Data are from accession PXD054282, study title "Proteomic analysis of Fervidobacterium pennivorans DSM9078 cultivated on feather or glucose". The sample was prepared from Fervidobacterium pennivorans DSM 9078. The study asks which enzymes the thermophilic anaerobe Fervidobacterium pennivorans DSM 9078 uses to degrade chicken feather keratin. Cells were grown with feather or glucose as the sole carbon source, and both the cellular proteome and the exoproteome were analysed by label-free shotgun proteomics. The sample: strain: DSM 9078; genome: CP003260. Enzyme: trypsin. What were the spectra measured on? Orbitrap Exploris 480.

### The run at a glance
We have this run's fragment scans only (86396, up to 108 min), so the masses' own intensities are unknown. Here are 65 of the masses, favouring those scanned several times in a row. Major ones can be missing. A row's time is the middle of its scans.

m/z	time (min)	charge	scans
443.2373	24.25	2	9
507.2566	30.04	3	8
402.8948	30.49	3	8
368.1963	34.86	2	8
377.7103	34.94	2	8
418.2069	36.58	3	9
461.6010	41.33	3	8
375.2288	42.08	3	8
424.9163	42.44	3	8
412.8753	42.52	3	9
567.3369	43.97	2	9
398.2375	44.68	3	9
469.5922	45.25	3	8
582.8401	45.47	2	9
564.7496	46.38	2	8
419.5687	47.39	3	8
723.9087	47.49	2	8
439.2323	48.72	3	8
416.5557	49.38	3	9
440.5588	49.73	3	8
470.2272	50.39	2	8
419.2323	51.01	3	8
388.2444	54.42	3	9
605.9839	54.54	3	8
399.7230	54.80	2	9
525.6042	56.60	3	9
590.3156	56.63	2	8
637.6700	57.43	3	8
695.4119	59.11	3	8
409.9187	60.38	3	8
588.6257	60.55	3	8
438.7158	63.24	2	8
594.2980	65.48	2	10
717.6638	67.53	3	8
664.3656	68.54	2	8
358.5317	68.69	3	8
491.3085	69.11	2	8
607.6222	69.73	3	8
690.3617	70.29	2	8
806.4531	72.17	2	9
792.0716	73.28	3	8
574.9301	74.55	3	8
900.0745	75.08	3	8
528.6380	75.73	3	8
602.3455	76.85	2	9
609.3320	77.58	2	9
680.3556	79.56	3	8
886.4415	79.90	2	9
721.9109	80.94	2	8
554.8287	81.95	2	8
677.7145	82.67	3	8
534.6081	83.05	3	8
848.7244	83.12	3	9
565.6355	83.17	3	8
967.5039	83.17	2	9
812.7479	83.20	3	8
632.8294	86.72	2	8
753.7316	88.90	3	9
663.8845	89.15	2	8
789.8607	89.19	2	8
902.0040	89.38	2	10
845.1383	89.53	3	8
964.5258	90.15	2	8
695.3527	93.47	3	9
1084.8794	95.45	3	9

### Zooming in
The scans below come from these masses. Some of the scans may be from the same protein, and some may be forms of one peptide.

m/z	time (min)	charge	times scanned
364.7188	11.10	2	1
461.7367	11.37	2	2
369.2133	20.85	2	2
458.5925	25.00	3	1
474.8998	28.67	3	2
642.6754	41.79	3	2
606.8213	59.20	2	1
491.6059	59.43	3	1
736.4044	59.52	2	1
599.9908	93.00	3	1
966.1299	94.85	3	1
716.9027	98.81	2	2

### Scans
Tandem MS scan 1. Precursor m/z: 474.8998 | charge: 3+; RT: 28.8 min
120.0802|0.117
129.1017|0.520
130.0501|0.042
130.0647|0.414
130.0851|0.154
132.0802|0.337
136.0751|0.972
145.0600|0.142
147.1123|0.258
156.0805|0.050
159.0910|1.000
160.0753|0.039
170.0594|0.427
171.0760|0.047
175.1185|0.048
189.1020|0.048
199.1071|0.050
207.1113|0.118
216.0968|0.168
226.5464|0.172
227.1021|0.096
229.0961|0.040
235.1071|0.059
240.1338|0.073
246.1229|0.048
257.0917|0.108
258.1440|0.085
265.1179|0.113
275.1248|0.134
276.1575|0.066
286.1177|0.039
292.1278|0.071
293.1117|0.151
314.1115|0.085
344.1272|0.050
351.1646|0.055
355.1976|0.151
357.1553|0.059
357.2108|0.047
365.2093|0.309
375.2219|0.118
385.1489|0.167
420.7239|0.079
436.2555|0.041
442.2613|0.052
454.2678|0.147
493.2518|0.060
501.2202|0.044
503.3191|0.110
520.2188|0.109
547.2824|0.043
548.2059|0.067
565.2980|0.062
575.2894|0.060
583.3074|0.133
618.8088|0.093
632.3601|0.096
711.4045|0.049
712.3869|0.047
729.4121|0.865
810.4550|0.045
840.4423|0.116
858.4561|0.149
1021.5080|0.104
Labelled peaks: no assignments
Call: not identified

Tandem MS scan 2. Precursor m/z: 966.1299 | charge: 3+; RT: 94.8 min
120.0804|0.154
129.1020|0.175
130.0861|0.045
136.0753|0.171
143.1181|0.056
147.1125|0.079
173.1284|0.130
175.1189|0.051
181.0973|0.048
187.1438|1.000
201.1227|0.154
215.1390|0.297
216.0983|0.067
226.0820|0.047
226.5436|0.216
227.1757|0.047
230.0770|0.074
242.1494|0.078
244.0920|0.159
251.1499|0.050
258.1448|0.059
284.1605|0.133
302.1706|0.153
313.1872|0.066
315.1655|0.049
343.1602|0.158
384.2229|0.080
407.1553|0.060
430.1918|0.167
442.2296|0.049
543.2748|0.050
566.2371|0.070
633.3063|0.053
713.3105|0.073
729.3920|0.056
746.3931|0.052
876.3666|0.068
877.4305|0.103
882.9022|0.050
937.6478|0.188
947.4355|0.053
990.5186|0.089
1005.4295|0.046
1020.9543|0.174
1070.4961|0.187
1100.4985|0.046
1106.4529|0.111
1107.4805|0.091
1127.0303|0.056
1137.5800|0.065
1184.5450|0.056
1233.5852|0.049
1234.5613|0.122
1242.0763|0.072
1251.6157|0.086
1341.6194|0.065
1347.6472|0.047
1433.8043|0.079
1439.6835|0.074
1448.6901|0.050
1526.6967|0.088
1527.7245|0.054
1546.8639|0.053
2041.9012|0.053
Labelled peaks:
ion	m/z
a2	187.1438
b2	215.1390
y17^2	1070.4961
y1-H2O	129.1020
y16^2	1020.9543
immonium Y	136.0753
int(SLND)	430.1918
int(EN)	244.0920
int(LND)	343.1602
int(IS)	201.1227
immonium F	120.0804
b3	302.1706
b3-H2O	284.1605
int(IS-CO)	173.1284
y9	1234.5613
y8	1106.4529
y1	147.1125
int(ND)	230.0770
y5	713.3105
y4	566.2371
y6	876.3666
int(EN-CO)	216.0983
y22^2	1341.6194
y2-NH3	258.1448
y19^2	1184.5450
y18^2	1127.0303
y15^2	947.4355
b13	1448.6901
y14^2	882.9022
int(NDIV)	442.2296
int(SLN)	315.1655
int(EN-H2O)	226.0820
y10	1347.6472
y7	1005.4295
y1-NH3	130.0861
Call: TISLNDIVFENSDTLKTEYFC[Carbamidomethyl]MQK (confidence 0.99)
From: Phosphomannose isomerase (Ferpe_1518, H9UDJ3)

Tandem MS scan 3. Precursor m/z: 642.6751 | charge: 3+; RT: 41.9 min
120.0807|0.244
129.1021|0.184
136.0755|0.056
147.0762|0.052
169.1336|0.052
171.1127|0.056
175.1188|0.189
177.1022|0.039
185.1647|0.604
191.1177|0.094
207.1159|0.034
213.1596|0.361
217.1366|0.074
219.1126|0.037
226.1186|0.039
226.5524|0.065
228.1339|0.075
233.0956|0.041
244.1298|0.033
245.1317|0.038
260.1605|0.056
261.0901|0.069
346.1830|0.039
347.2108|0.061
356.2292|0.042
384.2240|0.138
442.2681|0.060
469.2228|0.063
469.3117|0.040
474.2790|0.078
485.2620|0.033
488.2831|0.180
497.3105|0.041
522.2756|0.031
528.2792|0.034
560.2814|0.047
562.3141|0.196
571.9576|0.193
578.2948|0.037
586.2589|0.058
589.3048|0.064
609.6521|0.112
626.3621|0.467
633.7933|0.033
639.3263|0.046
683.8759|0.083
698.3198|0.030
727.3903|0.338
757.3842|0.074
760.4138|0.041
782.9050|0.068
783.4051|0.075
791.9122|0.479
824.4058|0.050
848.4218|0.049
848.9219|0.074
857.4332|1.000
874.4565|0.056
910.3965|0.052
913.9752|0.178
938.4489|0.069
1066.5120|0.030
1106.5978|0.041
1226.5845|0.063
Labelled peaks:
ion	m/z
y15^2	857.4332
a2	185.1647
y14^2	791.9122
y11^2	626.3621
b2	213.1596
y13^2	727.3903
y10^2	562.3141
y15^3	571.9576
y1	175.1188
y4	488.2831
y16^2	913.9752
y16^3	609.6521
y12^2	683.8759
y14-NH3^2	783.4051
y7	757.3842
int(LM-CO)	217.1366
y15-NH3^2	848.9219
int(ME)	261.0901
y14-H2O^2	782.9050
y15-H2O^2	848.4218
y10-NH3	1106.5978
int(ME-CO)	233.0956
int(LM)	245.1317
y14^3	528.2792
int(DK)	244.1298
Call: VLMESDKPLRPGDIAER (confidence 0.99)
From: Transcriptional regulator (Ferpe_1641, H9UDV6)
Looks chimeric with: AFQNGQAVFM[Oxidation]R (2+), giving b2 219.1126, y3 469.2228, y5 639.3263, y7 824.4058, y8 938.4489, y9 1066.5120

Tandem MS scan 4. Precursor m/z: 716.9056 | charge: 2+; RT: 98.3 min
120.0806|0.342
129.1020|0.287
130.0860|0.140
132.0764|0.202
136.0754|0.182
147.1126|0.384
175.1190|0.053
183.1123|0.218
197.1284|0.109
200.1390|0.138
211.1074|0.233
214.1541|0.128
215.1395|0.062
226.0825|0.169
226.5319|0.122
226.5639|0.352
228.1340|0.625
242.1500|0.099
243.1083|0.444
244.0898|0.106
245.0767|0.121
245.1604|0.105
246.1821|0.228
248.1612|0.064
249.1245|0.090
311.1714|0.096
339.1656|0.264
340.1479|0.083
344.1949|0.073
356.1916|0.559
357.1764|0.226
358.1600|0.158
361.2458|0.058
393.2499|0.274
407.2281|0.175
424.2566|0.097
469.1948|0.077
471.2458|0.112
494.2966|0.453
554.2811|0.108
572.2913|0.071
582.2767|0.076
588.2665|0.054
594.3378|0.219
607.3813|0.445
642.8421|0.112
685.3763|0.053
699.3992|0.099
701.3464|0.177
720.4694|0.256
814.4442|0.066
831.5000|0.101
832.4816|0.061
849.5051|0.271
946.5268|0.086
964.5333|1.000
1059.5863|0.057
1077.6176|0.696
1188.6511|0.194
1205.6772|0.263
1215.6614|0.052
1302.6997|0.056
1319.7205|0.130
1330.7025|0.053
Labelled peaks:
ion	m/z
y8	964.5333
y9	1077.6176
b2	228.1340
b3	356.1916
y4	494.2966
y5	607.3813
int(NQ)	243.1083
y1	147.1126
immonium F	120.0806
y1-H2O	129.1020
y3	393.2499
y7	849.5051
b3-NH3	339.1656
y10	1205.6772
y6	720.4694
b2-NH3	211.1074
y2	246.1821
int(QLD)	357.1764
y10-H2O^2	594.3378
y10-NH3	1188.6511
int(LDE)	358.1600
y1-NH3	130.0860
a2	200.1390
y11	1319.7205
int(QL-CO)	214.1541
int(DE)	245.0767
int(LDEI)	471.2458
int(LT-H2O)	197.1284
y7-H2O	831.5000
int(QL)	242.1500
int(TF)	249.1245
y8-H2O	946.5268
int(LDE-H2O)	340.1479
int(LT)	215.1395
y7-NH3	832.4816
y11-NH3	1302.6997
Call: INQLDEILTFVK (confidence 0.99)
From: Phosphomannose isomerase (Ferpe_1518, H9UDJ3)

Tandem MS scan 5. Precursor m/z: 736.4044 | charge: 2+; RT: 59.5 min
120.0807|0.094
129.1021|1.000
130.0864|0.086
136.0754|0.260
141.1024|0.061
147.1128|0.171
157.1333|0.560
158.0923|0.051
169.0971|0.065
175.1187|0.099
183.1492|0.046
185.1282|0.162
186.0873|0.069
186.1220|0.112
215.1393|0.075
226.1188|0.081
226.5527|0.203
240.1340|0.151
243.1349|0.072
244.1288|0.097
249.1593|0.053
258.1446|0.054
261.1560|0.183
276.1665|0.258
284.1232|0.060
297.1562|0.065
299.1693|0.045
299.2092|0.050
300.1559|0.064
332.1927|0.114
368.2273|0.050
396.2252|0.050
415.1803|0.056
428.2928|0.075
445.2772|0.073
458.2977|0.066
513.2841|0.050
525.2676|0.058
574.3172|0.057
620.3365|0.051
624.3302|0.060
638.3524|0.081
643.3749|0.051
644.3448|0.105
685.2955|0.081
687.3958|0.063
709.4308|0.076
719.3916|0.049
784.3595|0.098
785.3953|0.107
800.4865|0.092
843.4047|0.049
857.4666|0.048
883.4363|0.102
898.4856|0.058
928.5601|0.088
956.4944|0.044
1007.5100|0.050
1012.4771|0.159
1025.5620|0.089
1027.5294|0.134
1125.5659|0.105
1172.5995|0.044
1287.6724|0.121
Labelled peaks:
ion	m/z
y1-H2O	129.1021
a2	157.1333
y2	261.1560
y1	147.1128
b2	185.1282
b9	1027.5294
y11	1287.6724
y3	332.1927
b7	785.3953
y11^2	644.3448
y2-NH3	244.1288
y7	800.4865
y1-NH3	130.0864
y4	445.2772
b3	300.1559
y6	687.3958
b8	898.4856
y5	574.3172
b4	415.1803
int(IAN)	299.1693
Call: AIDDEKLLEIANK (confidence 0.99)
From: Vitamin B12 dependent methionine synthase (Ferpe_0620, H9UB56)

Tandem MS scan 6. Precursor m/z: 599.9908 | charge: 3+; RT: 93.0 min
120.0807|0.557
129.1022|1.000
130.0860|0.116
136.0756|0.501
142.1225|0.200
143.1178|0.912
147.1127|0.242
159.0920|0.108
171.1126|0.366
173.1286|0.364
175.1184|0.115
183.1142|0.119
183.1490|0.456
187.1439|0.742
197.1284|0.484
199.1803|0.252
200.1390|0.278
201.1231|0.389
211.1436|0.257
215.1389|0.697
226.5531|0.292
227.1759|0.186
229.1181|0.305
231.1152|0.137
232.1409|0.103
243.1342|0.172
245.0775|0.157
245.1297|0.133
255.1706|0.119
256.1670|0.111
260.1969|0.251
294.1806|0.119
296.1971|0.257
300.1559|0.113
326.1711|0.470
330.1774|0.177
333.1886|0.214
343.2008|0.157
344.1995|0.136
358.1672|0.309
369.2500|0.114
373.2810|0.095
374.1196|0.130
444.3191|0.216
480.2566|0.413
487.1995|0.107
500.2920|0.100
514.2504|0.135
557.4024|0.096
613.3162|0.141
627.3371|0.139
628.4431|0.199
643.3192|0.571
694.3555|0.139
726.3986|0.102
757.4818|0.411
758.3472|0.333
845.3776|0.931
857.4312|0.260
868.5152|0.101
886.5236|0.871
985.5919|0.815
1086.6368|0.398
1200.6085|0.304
Labelled peaks:
ion	m/z
y1-H2O	129.1022
a2	143.1178
immonium F	120.0807
immonium Y	136.0756
y3^2	197.1284
b2	171.1126
y9	1200.6085
y1	147.1127
y5	694.3555
int(PFV)	344.1995
y2	294.1806
y1-NH3	130.0860
b3	300.1559
immonium W	159.0920
Call: GLEVAKPFVYWDVFK (confidence 0.99)
From: Vitamin B12 dependent methionine synthase (Ferpe_0620, H9UB56)
Looks chimeric with: ITVEEAIAILK (2+), giving b2 215.1389, y2 260.1969, y3 373.2810, y4 444.3191, y5 557.4024, y6 628.4431, y7 757.4818, y8 886.5236, y9 985.5919, y10 1086.6368

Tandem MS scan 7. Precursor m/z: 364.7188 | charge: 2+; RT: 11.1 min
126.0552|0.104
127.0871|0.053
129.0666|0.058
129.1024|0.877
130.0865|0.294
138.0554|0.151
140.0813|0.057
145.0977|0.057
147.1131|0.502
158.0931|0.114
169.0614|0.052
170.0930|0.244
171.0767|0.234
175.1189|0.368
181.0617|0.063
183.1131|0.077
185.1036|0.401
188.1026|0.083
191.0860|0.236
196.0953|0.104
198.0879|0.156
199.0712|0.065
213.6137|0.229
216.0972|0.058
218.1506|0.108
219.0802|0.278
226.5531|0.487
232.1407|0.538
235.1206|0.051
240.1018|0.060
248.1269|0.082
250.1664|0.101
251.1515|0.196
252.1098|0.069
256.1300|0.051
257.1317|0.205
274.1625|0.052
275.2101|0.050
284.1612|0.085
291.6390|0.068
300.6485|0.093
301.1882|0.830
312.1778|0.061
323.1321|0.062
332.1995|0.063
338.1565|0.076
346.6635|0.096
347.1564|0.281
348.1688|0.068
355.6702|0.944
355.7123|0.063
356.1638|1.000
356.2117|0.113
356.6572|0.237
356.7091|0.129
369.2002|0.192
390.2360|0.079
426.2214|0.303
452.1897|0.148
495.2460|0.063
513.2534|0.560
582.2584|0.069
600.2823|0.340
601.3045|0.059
Labelled peaks: no assignments
Call: no reliable match

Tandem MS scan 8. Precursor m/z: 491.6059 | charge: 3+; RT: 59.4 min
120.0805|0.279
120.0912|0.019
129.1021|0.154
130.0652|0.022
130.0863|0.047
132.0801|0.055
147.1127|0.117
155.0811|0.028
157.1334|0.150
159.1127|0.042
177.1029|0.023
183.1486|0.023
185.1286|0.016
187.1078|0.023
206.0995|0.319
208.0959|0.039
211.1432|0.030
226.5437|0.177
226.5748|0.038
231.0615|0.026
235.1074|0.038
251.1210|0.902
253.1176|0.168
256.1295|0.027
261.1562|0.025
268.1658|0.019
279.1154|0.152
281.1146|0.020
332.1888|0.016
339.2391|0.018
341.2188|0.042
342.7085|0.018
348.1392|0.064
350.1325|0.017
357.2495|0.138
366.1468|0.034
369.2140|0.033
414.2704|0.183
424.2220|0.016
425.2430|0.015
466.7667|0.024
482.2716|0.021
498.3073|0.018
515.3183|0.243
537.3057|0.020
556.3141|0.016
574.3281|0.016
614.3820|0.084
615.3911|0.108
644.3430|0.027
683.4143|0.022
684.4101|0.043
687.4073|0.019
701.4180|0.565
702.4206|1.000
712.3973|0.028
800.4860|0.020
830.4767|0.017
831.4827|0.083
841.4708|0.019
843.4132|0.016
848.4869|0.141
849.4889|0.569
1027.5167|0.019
Labelled peaks:
ion	m/z
y1-H2O	129.1021
a2	157.1334
y1	147.1127
y1-NH3	130.0863
y11^2	644.3430
y2	261.1562
y7	800.4860
b9	1027.5167
y6	687.4073
b2	185.1286
y5-H2O	556.3141
y3	332.1888
Call: AIDDEKLLEIANK with an M+1 precursor (confidence 0.90)
From: Vitamin B12 dependent methionine synthase (Ferpe_0620, H9UB56)

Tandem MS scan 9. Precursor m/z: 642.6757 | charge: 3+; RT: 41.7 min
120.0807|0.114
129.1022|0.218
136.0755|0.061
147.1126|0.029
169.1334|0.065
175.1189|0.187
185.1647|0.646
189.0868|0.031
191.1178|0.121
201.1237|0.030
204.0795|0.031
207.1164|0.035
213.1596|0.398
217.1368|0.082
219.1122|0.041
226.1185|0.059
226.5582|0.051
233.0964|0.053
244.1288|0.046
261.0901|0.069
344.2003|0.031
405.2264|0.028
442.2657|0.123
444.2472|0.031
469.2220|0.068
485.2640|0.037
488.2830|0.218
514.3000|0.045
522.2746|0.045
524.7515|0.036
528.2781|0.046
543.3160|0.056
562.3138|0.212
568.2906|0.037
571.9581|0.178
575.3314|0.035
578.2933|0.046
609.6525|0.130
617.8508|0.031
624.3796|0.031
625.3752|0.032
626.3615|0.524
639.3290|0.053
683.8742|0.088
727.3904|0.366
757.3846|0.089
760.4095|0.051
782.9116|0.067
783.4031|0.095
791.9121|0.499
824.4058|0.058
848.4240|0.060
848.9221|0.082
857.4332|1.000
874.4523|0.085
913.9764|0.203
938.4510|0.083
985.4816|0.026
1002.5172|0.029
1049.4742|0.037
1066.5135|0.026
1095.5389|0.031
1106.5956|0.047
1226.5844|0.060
The same precursor as scan 3 and at about the same time. Recurring here: that scan's y12^2, y13^2, y14^2, y14^3, y15^2, y15^3, y16^2 and y16^3.
Labelled peaks:
ion	m/z
y15^2	857.4332
a2	185.1647
y11^2	626.3615
y14^2	791.9121
b2	213.1596
y13^2	727.3904
y4	488.2830
y10^2	562.3138
y16^2	913.9764
y1	175.1189
y15^3	571.9581
y16^3	609.6525
y14-NH3^2	783.4031
y7	757.3846
y12^2	683.8742
y15-NH3^2	848.9221
int(ME)	261.0901
y14-H2O^2	782.9116
y15-H2O^2	848.4240
int(ME-CO)	233.0964
y10-NH3	1106.5956
int(DK)	244.1288
y14^3	528.2781
b3	344.2003
y11-NH3^2	617.8508
Call: VLMESDKPLRPGDIAER (confidence 0.99)
From: Transcriptional regulator (Ferpe_1641, H9UDV6)
Looks chimeric with: AFQNGQAVFM[Oxidation]R (2+), giving b2 219.1122, y3 469.2220, y4 568.2906, y5 639.3290, y7 824.4058, y8 938.4510, y9 1066.5135

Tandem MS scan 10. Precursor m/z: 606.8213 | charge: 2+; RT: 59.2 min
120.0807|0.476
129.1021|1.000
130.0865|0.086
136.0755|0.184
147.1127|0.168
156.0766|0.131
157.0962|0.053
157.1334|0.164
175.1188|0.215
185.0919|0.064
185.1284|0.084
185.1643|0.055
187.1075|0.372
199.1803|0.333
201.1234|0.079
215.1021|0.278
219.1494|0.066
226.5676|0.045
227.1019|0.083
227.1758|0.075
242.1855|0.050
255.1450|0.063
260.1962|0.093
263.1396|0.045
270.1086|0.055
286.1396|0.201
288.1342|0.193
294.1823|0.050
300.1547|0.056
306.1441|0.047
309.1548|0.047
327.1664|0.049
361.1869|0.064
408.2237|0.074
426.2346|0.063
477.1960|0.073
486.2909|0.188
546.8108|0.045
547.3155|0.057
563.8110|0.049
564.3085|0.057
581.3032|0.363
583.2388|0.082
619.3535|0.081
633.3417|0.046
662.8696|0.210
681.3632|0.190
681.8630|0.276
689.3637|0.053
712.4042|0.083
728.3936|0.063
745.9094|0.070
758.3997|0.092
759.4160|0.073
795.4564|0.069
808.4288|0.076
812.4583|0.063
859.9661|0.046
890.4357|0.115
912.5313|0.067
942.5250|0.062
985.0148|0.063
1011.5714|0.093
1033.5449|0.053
Labelled peaks:
ion	m/z
immonium F	120.0807
y6	581.3032
b3-H2O	288.1342
y1	156.0766
y8	808.4288
y2	255.1450
b3	306.1441
Call: GTFVNIPAGTVH (confidence 0.80)
From: Phosphomannose isomerase (Ferpe_1518, H9UDJ3), if the peptide is right

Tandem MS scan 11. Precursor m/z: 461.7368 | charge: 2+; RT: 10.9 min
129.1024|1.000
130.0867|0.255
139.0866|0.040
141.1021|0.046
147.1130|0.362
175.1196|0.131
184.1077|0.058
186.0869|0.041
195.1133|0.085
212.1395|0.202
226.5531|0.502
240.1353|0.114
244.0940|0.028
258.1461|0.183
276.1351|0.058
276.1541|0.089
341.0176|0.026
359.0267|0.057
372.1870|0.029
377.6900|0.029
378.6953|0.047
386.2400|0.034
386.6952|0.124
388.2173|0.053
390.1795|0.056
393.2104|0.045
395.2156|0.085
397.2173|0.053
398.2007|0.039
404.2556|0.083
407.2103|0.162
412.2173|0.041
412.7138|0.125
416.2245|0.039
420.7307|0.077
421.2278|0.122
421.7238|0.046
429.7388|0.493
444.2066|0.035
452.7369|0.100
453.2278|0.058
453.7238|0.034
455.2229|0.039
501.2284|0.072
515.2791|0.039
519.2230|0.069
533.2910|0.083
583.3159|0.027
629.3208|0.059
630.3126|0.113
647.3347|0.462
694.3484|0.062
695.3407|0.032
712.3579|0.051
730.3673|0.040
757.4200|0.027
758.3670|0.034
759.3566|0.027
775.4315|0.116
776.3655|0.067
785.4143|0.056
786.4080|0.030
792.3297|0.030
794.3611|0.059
Labelled peaks:
ion	m/z
y1-H2O	129.1024
precursor-CH4SO^2	429.7388
y5	647.3347
y1	147.1130
y1-NH3	130.0867
b2-CH4SO	212.1395
y2-H2O	258.1461
y6	775.4315
y5-NH3	630.3126
precursor-H2O^2	452.7369
y2	276.1541
y3	404.2556
y4	533.2910
int(NEKE)	501.2284
b4	519.2230
b6	776.3655
y5-H2O	629.3208
precursor-NH3^2	453.2278
b2	276.1351
b3	390.1795
y6^2	388.2173
b6-CH4SO	712.3579
y4-H2O	515.2791
b4-CH4SO	455.2229
y3-H2O	386.2400
int(KNE)	372.1870
y6-H2O	757.4200
b5-CH4SO	583.3159
Call: M[Oxidation]KNEKEK (confidence 0.99)
From: Translation initiation factor IF-3 (infC, A0A7V4NF74)

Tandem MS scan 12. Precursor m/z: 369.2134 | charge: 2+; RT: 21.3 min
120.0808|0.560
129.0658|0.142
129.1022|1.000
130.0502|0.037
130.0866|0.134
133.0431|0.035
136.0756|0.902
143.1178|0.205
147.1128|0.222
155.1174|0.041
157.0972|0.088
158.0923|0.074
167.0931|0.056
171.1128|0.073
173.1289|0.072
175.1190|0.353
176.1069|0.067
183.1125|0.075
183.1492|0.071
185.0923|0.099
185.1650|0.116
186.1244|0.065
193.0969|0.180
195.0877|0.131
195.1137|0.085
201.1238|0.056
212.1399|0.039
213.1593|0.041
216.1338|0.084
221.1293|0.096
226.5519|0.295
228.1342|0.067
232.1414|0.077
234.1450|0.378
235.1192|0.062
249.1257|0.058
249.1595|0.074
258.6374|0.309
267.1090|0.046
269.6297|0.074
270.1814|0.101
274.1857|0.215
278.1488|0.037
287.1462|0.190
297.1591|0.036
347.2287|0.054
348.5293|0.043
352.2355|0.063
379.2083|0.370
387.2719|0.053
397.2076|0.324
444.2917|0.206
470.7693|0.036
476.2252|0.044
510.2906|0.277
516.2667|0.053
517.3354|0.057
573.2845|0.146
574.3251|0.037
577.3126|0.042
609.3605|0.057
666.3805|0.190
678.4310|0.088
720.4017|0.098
Labelled peaks:
ion	m/z
y1-H2O	129.1022
immonium Y	136.0756
y2	234.1450
y3	397.2076
y4	510.2906
y1	147.1128
y6	666.3805
b2	129.0658
y1-NH3	130.0866
int(GVI)	270.1814
y2-H2O	216.1338
b3	228.1342
y5	609.3605
Call: AGVIYSK (confidence 0.99)
From: Vitamin B12 dependent methionine synthase (Ferpe_0620, H9UB56)

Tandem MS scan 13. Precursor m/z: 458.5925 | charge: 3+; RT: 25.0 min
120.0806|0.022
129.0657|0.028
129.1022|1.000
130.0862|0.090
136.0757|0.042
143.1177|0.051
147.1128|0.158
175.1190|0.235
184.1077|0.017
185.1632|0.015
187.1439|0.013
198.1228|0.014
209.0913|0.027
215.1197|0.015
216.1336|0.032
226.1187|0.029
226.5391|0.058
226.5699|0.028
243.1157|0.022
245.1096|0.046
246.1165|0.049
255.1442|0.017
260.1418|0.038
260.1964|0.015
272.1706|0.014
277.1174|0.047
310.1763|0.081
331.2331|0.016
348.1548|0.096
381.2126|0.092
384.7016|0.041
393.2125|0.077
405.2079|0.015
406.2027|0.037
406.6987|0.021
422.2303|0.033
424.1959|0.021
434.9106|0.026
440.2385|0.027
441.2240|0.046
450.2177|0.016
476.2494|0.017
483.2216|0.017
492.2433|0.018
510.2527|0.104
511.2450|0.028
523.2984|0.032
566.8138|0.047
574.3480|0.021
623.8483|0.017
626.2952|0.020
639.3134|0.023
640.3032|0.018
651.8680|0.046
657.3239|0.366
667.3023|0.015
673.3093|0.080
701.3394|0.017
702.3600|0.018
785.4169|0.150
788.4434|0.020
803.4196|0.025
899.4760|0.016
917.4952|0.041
Labelled peaks:
ion	m/z
y1-H2O	129.1022
y1	147.1128
y1-NH3	130.0862
y10^2	566.8138
y12^2	651.8680
y8	917.4952
y9^2	523.2984
b2	129.0657
y12^3	434.9106
y5	574.3480
y7	788.4434
b7	701.3394
y3	331.2331
y8-H2O	899.4760
y2	260.1964
Call: AGLSKEDVDKAIK (confidence 0.90)
From: Transcriptional regulator (Ferpe_1641, H9UDV6)
Looks chimeric with: MKFEAYK (2+), giving b2 260.1418, y2 310.1763, y3 381.2126, y4 510.2527, y5 657.3239, y6 785.4169

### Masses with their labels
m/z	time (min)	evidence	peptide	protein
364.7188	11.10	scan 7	not assigned	-
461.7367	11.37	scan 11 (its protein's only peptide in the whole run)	M[Oxidation]KNEKEK	infC (rests on one peptide)
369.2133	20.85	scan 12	AGVIYSK	Vitamin B12 dependent methionine synthase (H9UB56)
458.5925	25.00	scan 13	AGLSKEDVDKAIK	Transcriptional regulator (H9UDV6)
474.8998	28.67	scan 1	not assigned	-
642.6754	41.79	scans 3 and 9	VLMESDKPLRPGDIAER	Transcriptional regulator (H9UDV6)
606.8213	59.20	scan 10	GTFVNIPAGTVH (uncertain)	Phosphomannose isomerase (H9UDJ3), if the peptide is right
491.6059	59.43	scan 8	AIDDEKLLEIANK with an M+1 precursor	Vitamin B12 dependent methionine synthase (H9UB56)
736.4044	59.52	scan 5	AIDDEKLLEIANK	Vitamin B12 dependent methionine synthase (H9UB56)
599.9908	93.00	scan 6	GLEVAKPFVYWDVFK	Vitamin B12 dependent methionine synthase (H9UB56)
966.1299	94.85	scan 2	TISLNDIVFENSDTLKTEYFC[Carbamidomethyl]MQK	Phosphomannose isomerase (H9UDJ3)
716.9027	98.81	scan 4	INQLDEILTFVK	Phosphomannose isomerase (H9UDJ3)

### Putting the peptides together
- Scans 2 and 4: 2 peptides of Phosphomannose isomerase (Ferpe_1518, H9UDJ3). These scans cover residues 138-149 and 205-228 of its 291 residues. Scan 10 may belong here too.
- Scans 3, 9 and 13: 2 peptides of Transcriptional regulator (Ferpe_1641, H9UDV6). These scans cover residues 10-39 of its 60 residues.
- Scans 5, 6, 8 and 12: 3 peptides of Vitamin B12 dependent methionine synthase (Ferpe_0620, H9UB56). These scans cover residues 25-44 and 49-63 of its 189 residues.